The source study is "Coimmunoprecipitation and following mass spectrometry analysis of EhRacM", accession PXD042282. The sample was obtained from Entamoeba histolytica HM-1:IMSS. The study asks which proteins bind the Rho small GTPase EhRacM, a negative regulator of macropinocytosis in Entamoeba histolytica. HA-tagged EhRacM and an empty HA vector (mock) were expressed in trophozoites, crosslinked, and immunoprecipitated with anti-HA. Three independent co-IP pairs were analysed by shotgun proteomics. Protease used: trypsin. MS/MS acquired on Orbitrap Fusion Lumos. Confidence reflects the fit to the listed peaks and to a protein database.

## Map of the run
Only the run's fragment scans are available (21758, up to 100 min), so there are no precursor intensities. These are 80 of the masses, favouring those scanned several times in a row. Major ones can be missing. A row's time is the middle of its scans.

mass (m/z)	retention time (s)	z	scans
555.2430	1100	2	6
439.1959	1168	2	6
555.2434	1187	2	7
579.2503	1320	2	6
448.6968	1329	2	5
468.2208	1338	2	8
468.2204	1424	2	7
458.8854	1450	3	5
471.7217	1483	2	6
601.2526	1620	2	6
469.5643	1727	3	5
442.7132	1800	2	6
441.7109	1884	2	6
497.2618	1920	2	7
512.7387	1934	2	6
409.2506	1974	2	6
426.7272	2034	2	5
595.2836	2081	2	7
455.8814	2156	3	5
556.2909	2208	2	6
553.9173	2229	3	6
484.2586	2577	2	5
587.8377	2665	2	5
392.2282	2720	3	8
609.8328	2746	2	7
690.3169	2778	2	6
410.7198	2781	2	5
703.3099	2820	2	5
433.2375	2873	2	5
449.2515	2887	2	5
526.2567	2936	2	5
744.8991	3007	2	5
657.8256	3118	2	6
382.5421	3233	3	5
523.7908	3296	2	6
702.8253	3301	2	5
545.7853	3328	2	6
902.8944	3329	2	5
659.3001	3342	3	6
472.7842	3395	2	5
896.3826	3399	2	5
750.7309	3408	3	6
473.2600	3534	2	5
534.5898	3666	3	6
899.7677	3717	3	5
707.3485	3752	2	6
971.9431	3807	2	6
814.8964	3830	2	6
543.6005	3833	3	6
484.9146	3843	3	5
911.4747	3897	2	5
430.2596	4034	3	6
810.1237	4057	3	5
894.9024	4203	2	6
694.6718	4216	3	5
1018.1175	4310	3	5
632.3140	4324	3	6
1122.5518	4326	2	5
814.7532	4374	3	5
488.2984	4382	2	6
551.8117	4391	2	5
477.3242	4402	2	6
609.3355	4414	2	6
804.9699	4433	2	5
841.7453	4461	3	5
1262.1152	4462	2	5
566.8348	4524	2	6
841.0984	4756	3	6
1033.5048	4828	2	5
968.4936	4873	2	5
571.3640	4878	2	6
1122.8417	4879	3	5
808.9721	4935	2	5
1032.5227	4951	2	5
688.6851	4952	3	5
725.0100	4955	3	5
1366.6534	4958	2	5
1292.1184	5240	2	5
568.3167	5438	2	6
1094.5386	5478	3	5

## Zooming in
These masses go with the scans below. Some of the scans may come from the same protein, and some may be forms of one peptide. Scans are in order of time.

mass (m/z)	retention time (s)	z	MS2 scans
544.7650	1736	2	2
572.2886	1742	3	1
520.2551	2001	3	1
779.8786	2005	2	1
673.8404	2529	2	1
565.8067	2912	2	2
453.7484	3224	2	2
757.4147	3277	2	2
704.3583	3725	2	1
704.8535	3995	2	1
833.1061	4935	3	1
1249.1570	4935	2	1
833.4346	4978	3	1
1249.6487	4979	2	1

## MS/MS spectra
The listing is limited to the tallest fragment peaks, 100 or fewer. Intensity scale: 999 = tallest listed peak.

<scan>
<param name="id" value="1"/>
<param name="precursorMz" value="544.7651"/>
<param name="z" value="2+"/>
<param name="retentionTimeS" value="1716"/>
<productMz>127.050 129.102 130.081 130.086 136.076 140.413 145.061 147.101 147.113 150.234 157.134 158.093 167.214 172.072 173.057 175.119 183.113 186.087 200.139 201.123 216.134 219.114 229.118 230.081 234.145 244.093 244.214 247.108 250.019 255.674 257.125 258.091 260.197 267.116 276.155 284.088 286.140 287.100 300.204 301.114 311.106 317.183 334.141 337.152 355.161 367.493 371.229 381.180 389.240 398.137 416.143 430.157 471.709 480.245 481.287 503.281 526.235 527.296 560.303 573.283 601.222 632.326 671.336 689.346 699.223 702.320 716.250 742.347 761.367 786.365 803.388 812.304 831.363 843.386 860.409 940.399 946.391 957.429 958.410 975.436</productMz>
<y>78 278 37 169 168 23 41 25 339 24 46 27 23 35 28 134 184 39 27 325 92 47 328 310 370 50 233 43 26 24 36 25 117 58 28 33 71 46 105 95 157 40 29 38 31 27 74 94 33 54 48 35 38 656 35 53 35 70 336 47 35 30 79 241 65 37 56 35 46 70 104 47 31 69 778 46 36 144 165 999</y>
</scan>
Likeliest peptide: IDGDLDDGLR
Estimated confidence: weak, 60%
Alternative assignments: none
Protein: Helicase, putative (EHI_103660, C4LVL0), if the peptide is right
Peak annotations: 158.093 = y(1)-NH3; 175.119 = y(1); 201.123 = a(2); 229.118 = b(2); 286.140 = b(3); 671.336 = y(6)-NH3; 786.365 = y(7)-NH3; 803.388 = y(7); 843.386 = y(8)-NH3; 860.409 = y(8); 957.429 = y(9)-H2O; 958.410 = y(9)-NH3; 975.436 = y(9)

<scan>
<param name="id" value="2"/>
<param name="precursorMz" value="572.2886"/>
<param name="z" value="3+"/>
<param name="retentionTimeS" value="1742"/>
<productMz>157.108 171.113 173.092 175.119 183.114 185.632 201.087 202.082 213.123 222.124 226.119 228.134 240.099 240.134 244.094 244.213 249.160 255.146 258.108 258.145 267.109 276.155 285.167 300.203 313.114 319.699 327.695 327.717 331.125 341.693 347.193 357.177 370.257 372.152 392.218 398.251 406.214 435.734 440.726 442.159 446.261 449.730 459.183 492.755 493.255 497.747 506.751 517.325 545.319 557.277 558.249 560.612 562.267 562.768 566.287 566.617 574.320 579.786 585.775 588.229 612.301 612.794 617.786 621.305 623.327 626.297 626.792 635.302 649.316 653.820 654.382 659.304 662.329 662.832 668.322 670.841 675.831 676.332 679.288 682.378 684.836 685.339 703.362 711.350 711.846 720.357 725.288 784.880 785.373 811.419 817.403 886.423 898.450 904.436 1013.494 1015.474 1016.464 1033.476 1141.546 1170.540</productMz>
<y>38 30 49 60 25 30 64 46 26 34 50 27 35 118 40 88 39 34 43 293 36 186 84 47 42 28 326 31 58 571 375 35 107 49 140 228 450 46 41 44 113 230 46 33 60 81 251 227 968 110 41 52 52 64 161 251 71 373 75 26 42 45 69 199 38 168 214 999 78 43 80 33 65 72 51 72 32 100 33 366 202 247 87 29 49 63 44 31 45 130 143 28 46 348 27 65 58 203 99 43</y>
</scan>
Likeliest peptide: RQIFHESNEQVAEK
Estimated confidence: very strong, 99%
Alternative assignments: none
Protein: Triosephosphate isomerase (TPI, O02611)
Peak annotations: 171.113 = internal-VA; 173.092 = internal-AE-CO; 201.087 = internal-AE; 202.082 = internal-SN; 228.134 = internal-QV; 240.099 = internal-EQ-H2O; 244.094 = internal-NE; 258.108 = internal-EQ; 258.145 = y(2)-H2O; 267.109 = internal-HE; 276.155 = y(2); 285.167 = b(2); 313.114 = internal-ESN-H2O; 331.125 = internal-ESN; 341.693 = b(5)(2+); 347.193 = y(3); 357.177 = internal-EQV; 370.257 = a(3); 372.152 = internal-NEQ; 398.251 = b(3); 406.214 = b(6)(2+); 440.726 = b(7)-H2O(2+); 446.261 = y(4); 449.730 = b(7)(2+); 459.183 = internal-SNEQ; 497.747 = b(8)-H2O(2+); 506.751 = b(8)(2+); 517.325 = a(4); 545.319 = b(4); 562.267 = b(9)-H2O(2+); 562.768 = b(9)-H2O(2+) 13C; 566.287 = precursor-H2O(3+); 566.617 = precursor-NH3(3+); 574.320 = y(5); 585.775 = y(10)(2+); 626.297 = b(10)-H2O(2+); 626.792 = b(10)-NH3(2+); 635.302 = b(10)(2+); 654.382 = a(5); 659.304 = y(11)(2+); 675.831 = b(11)-H2O(2+); 682.378 = b(5); 684.836 = b(11)(2+); 685.339 = b(11)(2+) 13C; 703.362 = y(6); 711.350 = b(12)-H2O(2+); 711.846 = b(12)-NH3(2+); 720.357 = b(12)(2+); 784.880 = b(13)(2+); 811.419 = b(6); 817.403 = y(7); 886.423 = y(8)-H2O; 898.450 = b(7); 904.436 = y(8); 1015.474 = y(9)-H2O; 1033.476 = y(9); 1141.546 = b(9); 1170.540 = y(10)

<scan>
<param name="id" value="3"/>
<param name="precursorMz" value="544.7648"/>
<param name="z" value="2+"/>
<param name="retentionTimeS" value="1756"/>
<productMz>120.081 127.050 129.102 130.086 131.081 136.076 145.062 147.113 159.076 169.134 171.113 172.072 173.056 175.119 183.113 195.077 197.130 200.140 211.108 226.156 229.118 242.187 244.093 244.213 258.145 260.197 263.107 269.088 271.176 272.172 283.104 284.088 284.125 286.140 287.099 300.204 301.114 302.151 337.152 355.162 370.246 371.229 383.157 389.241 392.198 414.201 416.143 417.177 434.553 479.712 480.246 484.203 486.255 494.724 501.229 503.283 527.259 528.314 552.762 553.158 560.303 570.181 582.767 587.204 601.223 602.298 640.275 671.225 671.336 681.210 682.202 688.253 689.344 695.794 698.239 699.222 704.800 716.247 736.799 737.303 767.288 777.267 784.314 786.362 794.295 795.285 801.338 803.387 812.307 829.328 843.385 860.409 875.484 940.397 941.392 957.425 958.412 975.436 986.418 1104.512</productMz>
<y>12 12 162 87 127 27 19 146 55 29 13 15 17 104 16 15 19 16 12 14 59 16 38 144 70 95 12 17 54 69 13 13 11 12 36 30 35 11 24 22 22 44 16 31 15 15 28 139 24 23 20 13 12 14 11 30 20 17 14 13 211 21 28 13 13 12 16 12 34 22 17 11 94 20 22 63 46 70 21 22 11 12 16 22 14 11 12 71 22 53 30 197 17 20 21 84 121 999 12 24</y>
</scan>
Likeliest peptide: IDGDLDDGLR
Estimated confidence: strong, 85%
Alternative assignments: none
Protein: Helicase, putative (EHI_103660, C4LVL0)
Peak annotations: 145.062 = internal-DG-CO; 171.113 = internal-GL; 173.056 = internal-DG; 175.119 = y(1); 211.108 = b(2)-H2O; 229.118 = b(2); 258.145 = a(3); 271.176 = y(2)-NH3; 286.140 = b(3); 383.157 = b(4)-H2O; 479.712 = y(9)-NH3(2+); 671.336 = y(6)-NH3; 786.362 = y(7)-NH3; 803.387 = y(7); 843.385 = y(8)-NH3; 860.409 = y(8); 957.425 = y(9)-H2O; 958.412 = y(9)-NH3; 975.436 = y(9)

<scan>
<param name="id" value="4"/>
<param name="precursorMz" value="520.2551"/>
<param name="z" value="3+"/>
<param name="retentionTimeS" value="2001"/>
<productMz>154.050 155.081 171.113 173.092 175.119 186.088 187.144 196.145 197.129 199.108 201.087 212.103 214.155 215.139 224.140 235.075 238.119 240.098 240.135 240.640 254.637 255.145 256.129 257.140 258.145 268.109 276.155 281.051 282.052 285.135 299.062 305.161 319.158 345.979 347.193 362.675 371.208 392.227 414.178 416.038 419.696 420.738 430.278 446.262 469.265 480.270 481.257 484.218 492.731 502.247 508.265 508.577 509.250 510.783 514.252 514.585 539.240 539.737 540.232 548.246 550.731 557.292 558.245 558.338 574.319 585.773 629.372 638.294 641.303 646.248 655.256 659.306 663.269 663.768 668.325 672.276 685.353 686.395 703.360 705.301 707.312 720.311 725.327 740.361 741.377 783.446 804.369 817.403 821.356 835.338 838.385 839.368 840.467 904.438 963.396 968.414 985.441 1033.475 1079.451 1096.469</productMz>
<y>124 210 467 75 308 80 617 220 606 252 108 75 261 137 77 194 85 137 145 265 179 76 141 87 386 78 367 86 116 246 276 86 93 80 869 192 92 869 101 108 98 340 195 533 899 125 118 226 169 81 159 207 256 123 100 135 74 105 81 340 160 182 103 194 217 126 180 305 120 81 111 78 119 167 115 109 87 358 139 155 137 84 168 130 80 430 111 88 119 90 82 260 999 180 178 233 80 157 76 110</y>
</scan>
Compared with scan 2, the neutral mass is about 156.10 Da lighter. The peaks in common include scan 2's y(4), y(5), y(6), y(7), y(8), y(9), y(10)(2+) and y(11)(2+). Moved by the same mass: that scan's b(9) to 985.441 (b(8) here).
Likeliest peptide: QIFHESNEQVAEK
Estimated confidence: very strong, 99%
Alternative assignments: none
Protein: Triosephosphate isomerase (TPI, O02611)
Peak annotations: 214.155 = a(2); 224.140 = b(2)-H2O; 254.637 = b(4)-H2O(2+); 258.145 = y(2)-H2O; 276.155 = y(2); 319.158 = b(5)-H2O(2+); 347.193 = y(3); 362.675 = b(6)-H2O(2+); 371.208 = b(3)-H2O; 414.178 = internal-FHE; 419.696 = b(7)-H2O(2+); 446.262 = y(4); 484.218 = b(8)-H2O(2+); 508.265 = b(4)-H2O; 509.250 = b(4)-NH3; 514.252 = precursor-H2O(3+); 514.585 = precursor-NH3(3+); 548.246 = b(9)-H2O(2+); 557.292 = y(5)-NH3; 574.319 = y(5); 585.773 = y(10)(2+); 638.294 = b(5)-NH3; 659.306 = y(11)(2+); 685.353 = y(6)-H2O; 703.360 = y(6); 725.327 = b(6)-NH3; 817.403 = y(7); 838.385 = b(7)-H2O; 839.368 = b(7)-NH3; 904.438 = y(8); 968.414 = b(8)-NH3; 985.441 = b(8); 1033.475 = y(9); 1096.469 = b(9)-NH3
Further peaks fit a co-eluting peptide: TPGPGAQAALR (2+), giving 175.119 = y(1); 199.108 = b(2); 256.129 = b(3); 430.278 = y(4); 558.338 = y(5); 629.372 = y(6); 686.395 = y(7); 783.446 = y(8); 840.467 = y(9)

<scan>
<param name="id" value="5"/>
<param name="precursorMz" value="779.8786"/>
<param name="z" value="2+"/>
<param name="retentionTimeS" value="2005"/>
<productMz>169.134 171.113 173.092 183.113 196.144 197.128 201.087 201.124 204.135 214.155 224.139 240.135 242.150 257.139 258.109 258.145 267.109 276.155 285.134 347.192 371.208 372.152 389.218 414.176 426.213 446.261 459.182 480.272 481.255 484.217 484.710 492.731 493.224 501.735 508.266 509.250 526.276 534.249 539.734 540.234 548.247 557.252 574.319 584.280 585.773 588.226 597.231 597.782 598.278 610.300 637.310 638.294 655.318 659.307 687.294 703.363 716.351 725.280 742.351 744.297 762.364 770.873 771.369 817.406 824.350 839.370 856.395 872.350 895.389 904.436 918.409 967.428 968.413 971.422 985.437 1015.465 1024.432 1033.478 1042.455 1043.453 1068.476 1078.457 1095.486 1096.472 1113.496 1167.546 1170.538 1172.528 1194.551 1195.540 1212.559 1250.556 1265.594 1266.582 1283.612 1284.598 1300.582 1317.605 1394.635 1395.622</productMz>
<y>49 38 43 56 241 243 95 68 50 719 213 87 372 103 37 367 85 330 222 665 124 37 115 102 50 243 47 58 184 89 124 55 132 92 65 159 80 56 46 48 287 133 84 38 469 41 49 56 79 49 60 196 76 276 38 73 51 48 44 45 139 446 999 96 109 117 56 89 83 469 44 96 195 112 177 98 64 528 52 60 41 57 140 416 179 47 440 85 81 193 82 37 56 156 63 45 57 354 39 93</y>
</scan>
Same neutral mass as scan 4, in a different charge state and at about the same time. The peaks in common include that scan's y(4), y(5), y(6), y(7), y(8), y(9), y(10)(2+) and y(11)(2+).
Likeliest peptide: QIFHESNEQVAEK
Estimated confidence: very strong, 99%
Alternative assignments: none
Protein: Triosephosphate isomerase (TPI, O02611)
Peak annotations: 171.113 = internal-VA; 173.092 = internal-AE-CO; 201.087 = internal-AE; 214.155 = a(2); 224.139 = b(2)-H2O; 242.150 = b(2); 257.139 = internal-FH-CO; 258.109 = internal-EQ; 258.145 = y(2)-H2O; 267.109 = internal-HE; 276.155 = y(2); 285.134 = internal-FH; 347.192 = y(3); 371.208 = b(3)-H2O; 372.152 = internal-NEQ; 389.218 = b(3); 414.176 = internal-FHE; 446.261 = y(4); 459.182 = internal-SNEQ; 484.217 = b(8)-H2O(2+); 484.710 = b(8)-NH3(2+); 493.224 = b(8)(2+); 508.266 = b(4)-H2O; 509.250 = b(4)-NH3; 526.276 = b(4); 548.247 = b(9)-H2O(2+); 557.252 = b(9)(2+); 574.319 = y(5); 585.773 = y(10)(2+); 597.782 = b(10)-H2O(2+); 598.278 = b(10)-NH3(2+); 637.310 = b(5)-H2O; 638.294 = b(5)-NH3; 655.318 = b(5); 659.307 = y(11)(2+); 703.363 = y(6); 742.351 = b(6); 770.873 = precursor-H2O(2+); 771.369 = precursor-NH3(2+); 817.406 = y(7); 839.370 = b(7)-NH3; 856.395 = b(7); 904.436 = y(8); 967.428 = b(8)-H2O; 968.413 = b(8)-NH3; 985.437 = b(8); 1015.465 = y(9)-H2O; 1033.478 = y(9); 1095.486 = b(9)-H2O; 1096.472 = b(9)-NH3; 1113.496 = b(9); 1170.538 = y(10); 1194.551 = b(10)-H2O; 1195.540 = b(10)-NH3; 1212.559 = b(10); 1265.594 = b(11)-H2O; 1266.582 = b(11)-NH3; 1283.612 = b(11); 1300.582 = y(11)-NH3; 1317.605 = y(11); 1394.635 = b(12)-H2O; 1395.622 = b(12)-NH3

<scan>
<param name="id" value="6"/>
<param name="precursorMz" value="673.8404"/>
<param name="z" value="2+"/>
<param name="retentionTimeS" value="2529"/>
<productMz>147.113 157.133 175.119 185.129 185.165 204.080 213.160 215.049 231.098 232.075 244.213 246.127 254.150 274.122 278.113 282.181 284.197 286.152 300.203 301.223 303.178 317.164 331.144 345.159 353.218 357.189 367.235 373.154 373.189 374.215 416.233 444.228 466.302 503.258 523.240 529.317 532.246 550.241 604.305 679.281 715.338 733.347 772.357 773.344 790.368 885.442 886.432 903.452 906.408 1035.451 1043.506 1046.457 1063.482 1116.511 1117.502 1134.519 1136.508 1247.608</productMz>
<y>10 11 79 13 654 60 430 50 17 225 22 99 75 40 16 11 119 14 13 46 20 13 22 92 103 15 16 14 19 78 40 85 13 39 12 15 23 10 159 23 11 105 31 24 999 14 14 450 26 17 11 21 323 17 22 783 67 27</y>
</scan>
Likeliest peptide: VIAC[+57.0215]IGETEAQR
Estimated confidence: very strong, 99%
Alternative assignments: none
Protein: Triosephosphate isomerase (TPI, O02611)
Peak annotations: 157.133 = internal-IA-CO; 175.119 = y(1); 185.129 = internal-IA; 185.165 = a(2); 204.080 = internal-AC[+57.0215]-CO; 213.160 = b(2); 231.098 = internal-ET; 232.075 = internal-AC[+57.0215]; 246.127 = internal-C[+57.0215]I-CO; 274.122 = internal-C[+57.0215]I; 284.197 = b(3); 286.152 = y(2)-NH3; 303.178 = y(2); 331.144 = internal-C[+57.0215]IG; 345.159 = internal-IAC[+57.0215]; 357.189 = y(3)-NH3; 374.215 = y(3); 416.233 = a(4); 444.228 = b(4); 503.258 = y(4); 523.240 = y(9)-H2O(2+); 532.246 = y(9)(2+); 604.305 = y(5); 715.338 = y(6)-H2O; 733.347 = y(6); 772.357 = y(7)-H2O; 773.344 = y(7)-NH3; 790.368 = y(7); 885.442 = y(8)-H2O; 886.432 = y(8)-NH3; 903.452 = y(8); 1046.457 = y(9)-NH3; 1063.482 = y(9); 1116.511 = y(10)-H2O; 1117.502 = y(10)-NH3; 1134.519 = y(10); 1247.608 = y(11)

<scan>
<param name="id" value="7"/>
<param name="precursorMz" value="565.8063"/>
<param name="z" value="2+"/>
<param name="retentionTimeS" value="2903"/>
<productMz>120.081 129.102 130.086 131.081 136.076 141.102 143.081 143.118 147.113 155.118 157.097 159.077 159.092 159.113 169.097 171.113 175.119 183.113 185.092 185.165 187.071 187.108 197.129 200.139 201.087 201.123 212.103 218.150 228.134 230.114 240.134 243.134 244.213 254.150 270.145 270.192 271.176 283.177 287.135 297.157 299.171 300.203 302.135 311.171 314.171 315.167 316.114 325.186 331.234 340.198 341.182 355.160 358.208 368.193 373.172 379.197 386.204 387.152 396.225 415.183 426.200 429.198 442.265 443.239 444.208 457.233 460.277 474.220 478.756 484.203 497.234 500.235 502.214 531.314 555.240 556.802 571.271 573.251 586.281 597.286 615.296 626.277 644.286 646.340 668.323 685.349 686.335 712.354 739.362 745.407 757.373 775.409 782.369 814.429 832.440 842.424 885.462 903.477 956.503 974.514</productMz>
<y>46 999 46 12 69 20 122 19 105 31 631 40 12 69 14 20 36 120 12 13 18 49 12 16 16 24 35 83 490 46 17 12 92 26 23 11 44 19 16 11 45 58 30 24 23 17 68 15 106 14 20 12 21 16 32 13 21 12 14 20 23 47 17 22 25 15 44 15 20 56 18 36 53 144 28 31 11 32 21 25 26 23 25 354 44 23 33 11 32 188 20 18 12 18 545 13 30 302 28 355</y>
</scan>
Likeliest peptide: GVAASVDAELAK
Estimated confidence: very strong, 99%
Alternative assignments: none
Protein: Triosephosphate isomerase (TPI, O02611)
Peak annotations: 129.102 = a(2); 130.086 = y(1)-NH3; 131.081 = internal-AS-CO; 143.081 = internal-AA; 143.118 = internal-VA-CO; 147.113 = y(1); 157.097 = b(2); 159.077 = internal-AS; 159.113 = internal-SV-CO; 169.097 = internal-SV-H2O; 171.113 = internal-VA; 187.071 = internal-DA; 187.108 = internal-SV; 200.139 = a(3); 201.087 = internal-AE; 201.123 = y(2)-NH3; 212.103 = internal-AAS-H2O; 218.150 = y(2); 228.134 = b(3); 230.114 = internal-AAS; 243.134 = internal-EL; 271.176 = a(4); 299.171 = b(4); 302.135 = internal-SVD; 314.171 = internal-AEL; 316.114 = internal-DAE; 331.234 = y(3); 358.208 = a(5); 368.193 = b(5)-H2O; 373.172 = internal-ASVD; 386.204 = b(5); 415.183 = internal-VDAE; 429.198 = internal-DAEL; 442.265 = y(4)-H2O; 443.239 = y(9)-H2O(2+); 460.277 = y(4); 478.756 = y(10)-H2O(2+); 531.314 = y(5); 556.802 = precursor-H2O(2+); 646.340 = y(6); 745.407 = y(7); 782.369 = b(9)-H2O; 814.429 = y(8)-H2O; 832.440 = y(8); 885.462 = y(9)-H2O; 903.477 = y(9); 956.503 = y(10)-H2O; 974.514 = y(10)

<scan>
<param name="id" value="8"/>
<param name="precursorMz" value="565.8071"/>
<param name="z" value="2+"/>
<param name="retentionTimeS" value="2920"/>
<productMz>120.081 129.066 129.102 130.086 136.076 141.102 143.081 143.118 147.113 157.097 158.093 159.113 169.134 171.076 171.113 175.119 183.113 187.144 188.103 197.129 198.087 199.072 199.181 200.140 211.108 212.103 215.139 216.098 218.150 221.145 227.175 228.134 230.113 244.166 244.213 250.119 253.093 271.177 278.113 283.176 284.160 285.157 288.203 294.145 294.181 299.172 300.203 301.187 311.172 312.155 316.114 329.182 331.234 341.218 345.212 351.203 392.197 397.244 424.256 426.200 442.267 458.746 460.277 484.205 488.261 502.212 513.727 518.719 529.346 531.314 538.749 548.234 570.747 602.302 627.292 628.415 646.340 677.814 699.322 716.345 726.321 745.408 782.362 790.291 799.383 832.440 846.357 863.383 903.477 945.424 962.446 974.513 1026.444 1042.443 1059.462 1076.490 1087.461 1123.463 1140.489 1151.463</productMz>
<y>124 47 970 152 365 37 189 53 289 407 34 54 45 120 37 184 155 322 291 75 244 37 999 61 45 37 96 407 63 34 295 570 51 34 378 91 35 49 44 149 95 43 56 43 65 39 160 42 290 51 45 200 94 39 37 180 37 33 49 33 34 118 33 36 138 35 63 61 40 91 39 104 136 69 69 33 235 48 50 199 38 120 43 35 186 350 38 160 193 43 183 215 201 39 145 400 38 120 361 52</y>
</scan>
The same precursor as scan 7 and at about the same time. Recurring here: scan 7's y(3), y(4), y(5), y(6), y(7), y(8), y(9) and y(10).
Likeliest peptide: GVAASVDAELAK
Estimated confidence: very strong, 99%
Alternative assignments: none
Protein: Triosephosphate isomerase (TPI, O02611)
Peak annotations: 129.102 = a(2); 130.086 = y(1)-NH3; 147.113 = y(1); 157.097 = b(2); 200.140 = a(3); 212.103 = internal-AAS-H2O; 218.150 = y(2); 228.134 = b(3); 230.113 = internal-AAS; 271.177 = a(4); 299.172 = b(4); 316.114 = internal-DAE; 329.182 = internal-VAAS; 331.234 = y(3); 442.267 = y(4)-H2O; 460.277 = y(4); 531.314 = y(5); 646.340 = y(6); 745.408 = y(7); 782.362 = b(9)-H2O; 832.440 = y(8); 903.477 = y(9); 974.513 = y(10)
Further peaks fit a co-eluting peptide: ILNTINYM[+15.9949]NNHGFK (3+), giving 227.175 = b(2); 294.181 = y(2); 341.218 = b(3); 351.203 = y(3); 488.261 = y(4); 602.302 = y(5); 716.345 = y(6); 863.383 = y(7); 1026.444 = y(8); 1140.489 = y(9)

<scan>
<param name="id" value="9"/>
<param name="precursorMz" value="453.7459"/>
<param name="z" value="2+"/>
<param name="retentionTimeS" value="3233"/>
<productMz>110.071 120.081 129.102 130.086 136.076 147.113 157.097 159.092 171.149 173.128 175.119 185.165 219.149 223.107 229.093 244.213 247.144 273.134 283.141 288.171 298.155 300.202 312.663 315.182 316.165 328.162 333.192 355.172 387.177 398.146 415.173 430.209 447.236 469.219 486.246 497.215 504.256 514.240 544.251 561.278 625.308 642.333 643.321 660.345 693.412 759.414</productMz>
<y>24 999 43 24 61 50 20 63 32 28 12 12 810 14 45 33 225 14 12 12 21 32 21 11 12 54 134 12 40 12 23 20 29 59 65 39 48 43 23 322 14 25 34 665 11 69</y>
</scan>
Likeliest peptide: FVVGGNWK
Estimated confidence: very strong, 99%
Alternative assignments: none
Protein: Triosephosphate isomerase (TPI, O02611)
Peak annotations: 120.081 = F immonium; 129.102 = y(1)-H2O; 130.086 = y(1)-NH3; 147.113 = y(1); 157.097 = internal-VG; 159.092 = W immonium; 219.149 = a(2); 229.093 = internal-GGN; 247.144 = b(2); 315.182 = y(2)-H2O; 316.165 = y(2)-NH3; 328.162 = internal-VGGN; 333.192 = y(2); 415.173 = internal-GGNW; 430.209 = y(3)-NH3; 447.236 = y(3); 486.246 = y(4)-H2O; 504.256 = y(4); 544.251 = y(5)-NH3; 561.278 = y(5); 643.321 = y(6)-NH3; 660.345 = y(6); 759.414 = y(7)

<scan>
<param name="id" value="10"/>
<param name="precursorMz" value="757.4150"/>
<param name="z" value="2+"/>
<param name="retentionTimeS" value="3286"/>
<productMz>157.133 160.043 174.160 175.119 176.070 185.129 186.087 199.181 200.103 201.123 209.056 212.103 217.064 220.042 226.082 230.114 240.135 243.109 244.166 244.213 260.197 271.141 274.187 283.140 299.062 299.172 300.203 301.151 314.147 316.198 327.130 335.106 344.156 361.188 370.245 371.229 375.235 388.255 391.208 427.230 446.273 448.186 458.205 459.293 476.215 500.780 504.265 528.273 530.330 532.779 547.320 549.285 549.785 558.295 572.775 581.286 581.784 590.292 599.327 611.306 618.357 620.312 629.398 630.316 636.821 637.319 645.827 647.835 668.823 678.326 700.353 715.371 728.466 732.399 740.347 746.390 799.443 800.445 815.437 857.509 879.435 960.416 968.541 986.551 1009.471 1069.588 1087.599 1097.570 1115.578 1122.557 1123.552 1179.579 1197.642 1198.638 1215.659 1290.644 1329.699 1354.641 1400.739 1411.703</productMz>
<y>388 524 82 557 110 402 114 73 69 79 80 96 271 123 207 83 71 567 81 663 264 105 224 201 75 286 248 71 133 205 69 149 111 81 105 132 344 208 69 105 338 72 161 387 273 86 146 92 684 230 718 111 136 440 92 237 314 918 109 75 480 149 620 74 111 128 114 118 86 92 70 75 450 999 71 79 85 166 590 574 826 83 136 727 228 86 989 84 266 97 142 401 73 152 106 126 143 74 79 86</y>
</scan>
Likeliest peptide: IANQTEEVVAAQLK
Estimated confidence: very strong, 99%
Alternative assignments: none
Protein: Triosephosphate isomerase (TPI, O02611)
Peak annotations: 157.133 = a(2); 185.129 = b(2); 260.197 = y(2); 271.141 = internal-AAQ; 299.172 = b(3); 314.147 = internal-ANQ; 344.156 = internal-NQT; 370.245 = y(3)-H2O; 371.229 = y(3)-NH3; 388.255 = y(3); 427.230 = b(4); 459.293 = y(4); 528.273 = b(5); 530.330 = y(5); 599.327 = y(11)-H2O(2+); 629.398 = y(6); 728.466 = y(7); 857.509 = y(8); 968.541 = y(9)-H2O; 986.551 = y(9); 1069.588 = y(10)-H2O; 1087.599 = y(10); 1197.642 = y(11)-H2O; 1198.638 = y(11)-NH3; 1215.659 = y(11); 1329.699 = y(12); 1400.739 = y(13)

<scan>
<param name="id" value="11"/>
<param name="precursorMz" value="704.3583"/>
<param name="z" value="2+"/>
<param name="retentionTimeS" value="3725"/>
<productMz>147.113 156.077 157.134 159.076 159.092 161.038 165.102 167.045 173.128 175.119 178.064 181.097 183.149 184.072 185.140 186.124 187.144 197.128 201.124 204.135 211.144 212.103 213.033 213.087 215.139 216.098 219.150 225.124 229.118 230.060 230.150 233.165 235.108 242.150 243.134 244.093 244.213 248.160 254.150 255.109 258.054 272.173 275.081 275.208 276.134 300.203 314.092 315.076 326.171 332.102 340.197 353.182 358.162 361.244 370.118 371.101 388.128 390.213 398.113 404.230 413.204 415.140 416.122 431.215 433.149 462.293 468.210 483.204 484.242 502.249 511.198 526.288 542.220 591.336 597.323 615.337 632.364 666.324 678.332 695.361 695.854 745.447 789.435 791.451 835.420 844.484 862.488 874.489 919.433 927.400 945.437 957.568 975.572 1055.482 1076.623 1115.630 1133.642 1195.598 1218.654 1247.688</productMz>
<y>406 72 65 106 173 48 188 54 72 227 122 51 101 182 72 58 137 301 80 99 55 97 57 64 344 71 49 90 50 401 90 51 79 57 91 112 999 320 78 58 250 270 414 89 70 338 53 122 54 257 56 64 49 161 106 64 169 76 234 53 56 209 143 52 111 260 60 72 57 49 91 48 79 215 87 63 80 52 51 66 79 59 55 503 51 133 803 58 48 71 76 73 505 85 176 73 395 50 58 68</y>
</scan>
Likeliest peptide: C[+57.0215]NGTLASIETLTK
Estimated confidence: very strong, 99%
Alternative assignments: none
Protein: Triosephosphate isomerase (TPI, O02611)
Peak annotations: 147.113 = y(1); 159.076 = internal-GT; 173.128 = internal-SI-CO; 187.144 = internal-TL-CO; 197.128 = internal-TL-H2O; 201.124 = internal-SI; 215.139 = internal-TL; 225.124 = internal-IE-H2O; 230.150 = y(2)-H2O; 243.134 = internal-IE; 248.160 = y(2); 258.054 = b(2)-NH3; 275.081 = b(2); 314.092 = b(3)-H2O; 315.076 = b(3)-NH3; 332.102 = b(3); 361.244 = y(3); 415.140 = b(4)-H2O; 416.122 = b(4)-NH3; 431.215 = internal-SIET; 433.149 = b(4); 462.293 = y(4); 591.336 = y(5); 615.337 = y(12)-H2O(2+); 695.361 = precursor-H2O(2+); 695.854 = precursor-NH3(2+); 791.451 = y(7); 844.484 = y(8)-H2O; 862.488 = y(8); 957.568 = y(9)-H2O; 975.572 = y(9); 1076.623 = y(10); 1115.630 = y(11)-H2O; 1133.642 = y(11); 1247.688 = y(12)

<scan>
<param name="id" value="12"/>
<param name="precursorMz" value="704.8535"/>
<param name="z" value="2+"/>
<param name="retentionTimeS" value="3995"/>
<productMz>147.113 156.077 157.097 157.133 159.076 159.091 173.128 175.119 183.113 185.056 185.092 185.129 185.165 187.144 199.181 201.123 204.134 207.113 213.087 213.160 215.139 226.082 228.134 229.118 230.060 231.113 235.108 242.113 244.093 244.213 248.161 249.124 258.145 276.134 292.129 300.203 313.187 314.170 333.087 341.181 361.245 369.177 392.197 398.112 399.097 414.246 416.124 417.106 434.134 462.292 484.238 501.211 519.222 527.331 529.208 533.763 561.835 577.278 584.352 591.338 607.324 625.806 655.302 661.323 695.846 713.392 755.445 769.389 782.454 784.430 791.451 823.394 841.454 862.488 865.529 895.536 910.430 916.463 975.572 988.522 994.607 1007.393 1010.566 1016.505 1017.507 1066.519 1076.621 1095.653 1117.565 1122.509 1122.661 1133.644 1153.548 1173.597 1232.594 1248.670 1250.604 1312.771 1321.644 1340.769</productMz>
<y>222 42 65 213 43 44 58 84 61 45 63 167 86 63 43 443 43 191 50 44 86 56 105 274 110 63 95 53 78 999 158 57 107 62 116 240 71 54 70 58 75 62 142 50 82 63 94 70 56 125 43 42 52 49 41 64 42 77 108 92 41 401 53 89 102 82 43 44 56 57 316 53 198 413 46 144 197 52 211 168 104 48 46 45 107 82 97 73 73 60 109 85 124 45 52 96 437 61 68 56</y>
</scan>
Relative to scan 11, the neutral mass is about 0.99 Da heavier. Recurring here: that scan's y(3), y(4), y(5), y(7), y(8), y(9), y(10) and y(11). Moved by the same mass: scan 11's b(3) to 333.087, b(4) to 434.134, y(12) to 1248.670.
Likeliest peptide: C[+57.0215]N[+0.9840]GTLASIETLTK
Estimated confidence: very strong, 99%
Alternative assignments: none
Protein: Triosephosphate isomerase (TPI, O02611)
Peak annotations: 147.113 = y(1); 248.161 = y(2); 333.087 = b(3); 361.245 = y(3); 416.124 = b(4)-H2O; 417.106 = b(4)-NH3; 434.134 = b(4); 462.292 = y(4); 529.208 = b(5)-H2O; 591.338 = y(5); 695.846 = precursor-H2O(2+); 791.451 = y(7); 862.488 = y(8); 975.572 = y(9); 1076.621 = y(10); 1133.644 = y(11); 1248.670 = y(12)

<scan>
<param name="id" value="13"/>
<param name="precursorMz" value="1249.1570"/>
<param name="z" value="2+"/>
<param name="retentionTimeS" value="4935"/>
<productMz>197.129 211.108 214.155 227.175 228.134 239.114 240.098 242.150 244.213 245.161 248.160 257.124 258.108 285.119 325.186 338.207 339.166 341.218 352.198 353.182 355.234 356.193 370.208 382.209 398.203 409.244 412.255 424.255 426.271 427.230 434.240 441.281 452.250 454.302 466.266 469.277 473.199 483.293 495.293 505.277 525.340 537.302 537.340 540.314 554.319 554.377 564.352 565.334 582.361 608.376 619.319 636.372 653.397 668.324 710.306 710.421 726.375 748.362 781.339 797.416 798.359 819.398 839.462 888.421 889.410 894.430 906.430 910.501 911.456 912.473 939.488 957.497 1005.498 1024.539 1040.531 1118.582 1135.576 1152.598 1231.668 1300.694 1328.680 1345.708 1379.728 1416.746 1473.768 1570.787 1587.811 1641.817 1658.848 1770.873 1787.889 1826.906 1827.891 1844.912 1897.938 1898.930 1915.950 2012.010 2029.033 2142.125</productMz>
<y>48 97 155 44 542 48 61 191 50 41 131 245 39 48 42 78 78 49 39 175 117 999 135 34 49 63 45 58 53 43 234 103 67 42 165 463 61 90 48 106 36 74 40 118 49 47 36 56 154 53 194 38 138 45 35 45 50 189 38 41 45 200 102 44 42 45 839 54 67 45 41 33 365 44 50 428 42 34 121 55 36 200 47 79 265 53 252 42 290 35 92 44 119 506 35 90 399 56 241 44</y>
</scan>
Likeliest peptide: VQQILAGEANGANILVSAENAWTK
Estimated confidence: very strong, 99%
Alternative assignments: none
Protein: Triosephosphate isomerase (TPI, O02611)
Peak annotations: 211.108 = b(2)-NH3; 214.155 = internal-QI-CO; 227.175 = internal-IL; 228.134 = b(2); 240.098 = internal-AGE-H2O; 242.150 = internal-QI; 248.160 = y(2); 257.124 = internal-QQ; 258.108 = internal-AGE; 339.166 = b(3)-NH3; 341.218 = internal-NIL; 355.234 = internal-QIL; 356.193 = b(3); 370.208 = internal-QQI; 412.255 = internal-ANIL; 426.271 = internal-QILA; 434.240 = y(3); 441.281 = a(4); 452.250 = b(4)-NH3; 469.277 = b(4); 483.293 = internal-QQIL; 505.277 = y(4); 564.352 = b(5)-H2O; 565.334 = b(5)-NH3; 582.361 = b(5); 619.319 = y(5); 636.372 = b(6)-NH3; 653.397 = b(6); 710.421 = b(7); 748.362 = y(6); 819.398 = y(7); 839.462 = b(8); 888.421 = y(8)-H2O; 889.410 = y(8)-NH3; 906.430 = y(8); 910.501 = b(9); 1005.498 = y(9); 1024.539 = b(10); 1118.582 = y(10); 1152.598 = b(12); 1231.668 = y(11); 1328.680 = y(12)-NH3; 1345.708 = y(12); 1379.728 = b(14); 1416.746 = y(13); 1473.768 = y(14); 1570.787 = y(15)-NH3; 1587.811 = y(15); 1641.817 = y(16)-NH3; 1658.848 = y(16); 1770.873 = y(17)-NH3; 1787.889 = y(17); 1826.906 = y(18)-H2O; 1827.891 = y(18)-NH3; 1844.912 = y(18); 1897.938 = y(19)-H2O; 1898.930 = y(19)-NH3; 1915.950 = y(19); 2012.010 = y(20)-NH3; 2029.033 = y(20); 2142.125 = y(21)

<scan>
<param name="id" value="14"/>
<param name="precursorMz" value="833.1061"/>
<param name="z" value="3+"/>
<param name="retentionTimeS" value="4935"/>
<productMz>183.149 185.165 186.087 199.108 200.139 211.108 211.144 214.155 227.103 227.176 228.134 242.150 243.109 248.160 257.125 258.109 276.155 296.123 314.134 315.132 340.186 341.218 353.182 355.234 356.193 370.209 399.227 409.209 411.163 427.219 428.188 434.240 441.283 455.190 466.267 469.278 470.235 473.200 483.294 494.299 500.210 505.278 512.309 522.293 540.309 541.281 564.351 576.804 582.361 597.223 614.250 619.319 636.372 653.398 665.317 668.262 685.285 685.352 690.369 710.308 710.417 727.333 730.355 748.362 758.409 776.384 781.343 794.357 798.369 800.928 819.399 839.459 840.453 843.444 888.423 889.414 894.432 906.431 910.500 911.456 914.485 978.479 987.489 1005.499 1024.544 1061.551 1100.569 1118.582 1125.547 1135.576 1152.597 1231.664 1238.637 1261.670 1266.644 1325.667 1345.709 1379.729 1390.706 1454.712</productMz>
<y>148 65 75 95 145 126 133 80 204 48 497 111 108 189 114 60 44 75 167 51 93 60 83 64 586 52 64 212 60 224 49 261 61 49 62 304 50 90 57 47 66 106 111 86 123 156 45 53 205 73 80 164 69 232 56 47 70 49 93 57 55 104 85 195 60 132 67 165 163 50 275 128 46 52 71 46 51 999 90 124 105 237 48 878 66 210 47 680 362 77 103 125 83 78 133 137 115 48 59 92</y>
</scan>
The same neutral mass as scan 13, in a different charge state and at about the same time. Recurring here: scan 13's y(5), y(6), y(7), y(8), y(9), y(10), y(11) and y(12).
Likeliest peptide: VQQILAGEANGANILVSAENAWTK
Estimated confidence: very strong, 99%
Alternative assignments: none
Protein: Triosephosphate isomerase (TPI, O02611)
Peak annotations: 186.087 = internal-AN; 200.139 = a(2); 211.108 = b(2)-NH3; 214.155 = internal-QI-CO; 227.176 = internal-IL; 228.134 = b(2); 242.150 = internal-QI; 243.109 = internal-ANG; 248.160 = y(2); 257.125 = internal-QQ; 258.109 = internal-AGE; 315.132 = internal-EAN; 341.218 = internal-NIL; 355.234 = internal-QIL; 356.193 = b(3); 370.209 = internal-QQI; 434.240 = y(3); 441.283 = a(4); 469.278 = b(4); 483.294 = internal-QQIL; 505.278 = y(4); 564.351 = b(5)-H2O; 582.361 = b(5); 619.319 = y(5); 636.372 = b(6)-NH3; 653.398 = b(6); 710.417 = b(7); 730.355 = y(6)-H2O; 748.362 = y(6); 819.399 = y(7); 839.459 = b(8); 888.423 = y(8)-H2O; 906.431 = y(8); 910.500 = b(9); 987.489 = y(9)-H2O; 1005.499 = y(9); 1024.544 = b(10); 1100.569 = y(10)-H2O; 1118.582 = y(10); 1152.597 = b(12); 1231.664 = y(11); 1266.644 = b(13); 1345.709 = y(12); 1379.729 = b(14)
Further peaks fit a co-eluting peptide: LPESIFAIEEM[+15.9949]LEK (2+), giving 211.144 = b(2); 276.155 = y(2); 340.186 = b(3); 427.219 = b(4); 665.317 = y(5); 758.409 = b(7); 794.357 = y(6); 978.479 = y(8); 1125.547 = y(9); 1238.637 = y(10); 1325.667 = y(11); 1454.712 = y(12)

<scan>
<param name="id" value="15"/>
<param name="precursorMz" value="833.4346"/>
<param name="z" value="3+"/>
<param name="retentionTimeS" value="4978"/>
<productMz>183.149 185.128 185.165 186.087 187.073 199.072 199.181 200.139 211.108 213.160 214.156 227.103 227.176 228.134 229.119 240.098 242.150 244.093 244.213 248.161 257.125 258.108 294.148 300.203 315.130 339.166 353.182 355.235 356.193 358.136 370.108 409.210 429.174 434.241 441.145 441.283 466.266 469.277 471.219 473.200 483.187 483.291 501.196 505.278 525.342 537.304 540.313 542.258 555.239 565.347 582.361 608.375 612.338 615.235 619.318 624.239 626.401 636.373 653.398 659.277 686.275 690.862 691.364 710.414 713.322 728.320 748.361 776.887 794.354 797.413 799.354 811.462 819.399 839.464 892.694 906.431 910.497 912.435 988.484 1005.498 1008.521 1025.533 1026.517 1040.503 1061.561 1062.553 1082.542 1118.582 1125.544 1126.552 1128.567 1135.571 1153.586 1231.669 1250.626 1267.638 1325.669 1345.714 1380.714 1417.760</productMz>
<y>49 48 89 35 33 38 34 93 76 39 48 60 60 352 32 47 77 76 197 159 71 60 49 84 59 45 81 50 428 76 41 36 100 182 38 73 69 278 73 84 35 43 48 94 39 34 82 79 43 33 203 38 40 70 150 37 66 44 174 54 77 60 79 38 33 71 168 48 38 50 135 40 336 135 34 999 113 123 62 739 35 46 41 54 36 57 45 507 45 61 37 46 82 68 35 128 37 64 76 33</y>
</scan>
Compared with scan 13, the neutral mass is about 0.98 Da heavier. Shared peaks include scan 13's y(5), y(6), y(7), y(8), y(9), y(10), y(11) and y(12). Moved by the same mass: scan 13's b(10) to 1025.533, b(12) to 1153.586, b(14) to 1380.714.
Likeliest peptide: VQQILAGEAN[+0.9840]GANILVSAENAWTK
Estimated confidence: very strong, 98%
Alternative assignments: none
Protein: Triosephosphate isomerase (TPI, O02611)
Peak annotations: 185.128 = internal-LA; 185.165 = internal-LV-CO; 186.087 = internal-AN; 187.073 = internal-GE; 199.181 = internal-IL-CO; 200.139 = a(2); 211.108 = b(2)-NH3; 213.160 = internal-LV; 214.156 = internal-QI-CO; 227.176 = internal-IL; 228.134 = b(2); 240.098 = internal-AGE-H2O; 242.150 = internal-QI; 244.093 = internal-EN; 248.161 = y(2); 257.125 = internal-QQ; 258.108 = internal-AGE; 315.130 = internal-AEN; 339.166 = b(3)-NH3; 355.235 = internal-QIL; 356.193 = b(3); 358.136 = internal-N[+0.9840]GAN; 434.241 = y(3); 441.283 = a(4); 469.277 = b(4); 483.291 = internal-QQIL; 505.278 = y(4); 582.361 = b(5); 619.318 = y(5); 636.373 = b(6)-NH3; 653.398 = b(6); 710.414 = b(7); 748.361 = y(6); 811.462 = a(8); 819.399 = y(7); 839.464 = b(8); 906.431 = y(8); 910.497 = b(9); 988.484 = y(9)-NH3; 1005.498 = y(9); 1025.533 = b(10); 1082.542 = b(11); 1118.582 = y(10); 1135.571 = b(12)-H2O; 1153.586 = b(12); 1231.669 = y(11); 1267.638 = b(13); 1345.714 = y(12); 1380.714 = b(14)

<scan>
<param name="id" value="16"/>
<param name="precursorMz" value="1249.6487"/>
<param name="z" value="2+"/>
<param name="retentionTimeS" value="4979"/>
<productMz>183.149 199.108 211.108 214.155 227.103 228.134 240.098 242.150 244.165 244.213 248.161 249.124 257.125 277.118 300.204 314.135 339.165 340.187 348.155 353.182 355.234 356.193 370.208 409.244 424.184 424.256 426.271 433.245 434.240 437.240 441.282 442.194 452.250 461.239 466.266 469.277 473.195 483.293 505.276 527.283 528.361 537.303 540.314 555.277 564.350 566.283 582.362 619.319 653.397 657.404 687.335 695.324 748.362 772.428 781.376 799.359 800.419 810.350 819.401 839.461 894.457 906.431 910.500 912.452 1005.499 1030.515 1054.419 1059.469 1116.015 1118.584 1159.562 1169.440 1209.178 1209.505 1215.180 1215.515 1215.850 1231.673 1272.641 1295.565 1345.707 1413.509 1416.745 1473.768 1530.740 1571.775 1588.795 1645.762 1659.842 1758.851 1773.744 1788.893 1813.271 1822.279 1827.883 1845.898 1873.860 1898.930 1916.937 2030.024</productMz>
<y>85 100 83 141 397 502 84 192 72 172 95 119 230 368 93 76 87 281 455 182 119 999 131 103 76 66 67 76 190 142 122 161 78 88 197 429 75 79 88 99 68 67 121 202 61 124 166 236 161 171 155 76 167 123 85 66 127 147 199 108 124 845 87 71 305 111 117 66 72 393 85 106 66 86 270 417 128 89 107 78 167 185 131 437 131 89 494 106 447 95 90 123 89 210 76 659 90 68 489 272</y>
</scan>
The same neutral mass as scan 15, at another charge and at about the same time. Shared peaks include scan 15's y(5), y(6), y(7), y(8), y(9), y(10), y(11) and y(12).
Likeliest peptide: VQQILAGEAN[+0.9840]GANILVSAENAWTK
Estimated confidence: very strong, 99%
Alternative assignments: none
Protein: Triosephosphate isomerase (TPI, O02611)
Peak annotations: 211.108 = b(2)-NH3; 214.155 = internal-QI-CO; 228.134 = b(2); 242.150 = internal-QI; 248.161 = y(2); 257.125 = internal-QQ; 339.165 = b(3)-NH3; 355.234 = internal-QIL; 356.193 = b(3); 370.208 = internal-QQI; 426.271 = internal-QILA; 434.240 = y(3); 441.282 = a(4); 452.250 = b(4)-NH3; 469.277 = b(4); 483.293 = internal-QQIL; 505.276 = y(4); 564.350 = b(5)-H2O; 582.362 = b(5); 619.319 = y(5); 653.397 = b(6); 748.362 = y(6); 819.401 = y(7); 839.461 = b(8); 906.431 = y(8); 910.500 = b(9); 1005.499 = y(9); 1118.584 = y(10); 1231.673 = y(11); 1345.707 = y(12); 1416.745 = y(13); 1473.768 = y(14); 1571.775 = y(15)-NH3; 1588.795 = y(15); 1659.842 = y(16); 1827.883 = y(18)-H2O; 1845.898 = y(18); 1898.930 = y(19)-H2O; 1916.937 = y(19); 2030.024 = y(20)

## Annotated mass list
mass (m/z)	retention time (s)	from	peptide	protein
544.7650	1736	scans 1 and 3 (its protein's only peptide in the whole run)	IDGDLDDGLR	Helicase, putative (C4LVL0) (rests on one peptide)
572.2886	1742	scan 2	RQIFHESNEQVAEK	TPI
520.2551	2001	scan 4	QIFHESNEQVAEK	TPI
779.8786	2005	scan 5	QIFHESNEQVAEK	TPI
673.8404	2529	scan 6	VIAC[+57.0215]IGETEAQR	TPI
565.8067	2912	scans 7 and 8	GVAASVDAELAK	TPI
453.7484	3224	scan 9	FVVGGNWK	TPI
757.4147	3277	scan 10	IANQTEEVVAAQLK	TPI
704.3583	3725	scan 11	C[+57.0215]NGTLASIETLTK	TPI
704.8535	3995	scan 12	C[+57.0215]N[+0.9840]GTLASIETLTK	TPI
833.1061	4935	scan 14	VQQILAGEANGANILVSAENAWTK	TPI
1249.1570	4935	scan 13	VQQILAGEANGANILVSAENAWTK	TPI
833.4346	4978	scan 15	VQQILAGEAN[+0.9840]GANILVSAENAWTK	TPI
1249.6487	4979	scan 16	VQQILAGEAN[+0.9840]GANILVSAENAWTK	TPI

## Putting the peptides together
- Scans 2, 4, 5, 6, 7, 8, 9, 10, 11, 12, 13, 14, 15 and 16: 8 peptides of Triosephosphate isomerase (TPI, O02611). These scans cover residues 6-38, 54-77, 106-119 and 130-155 of its 261 residues.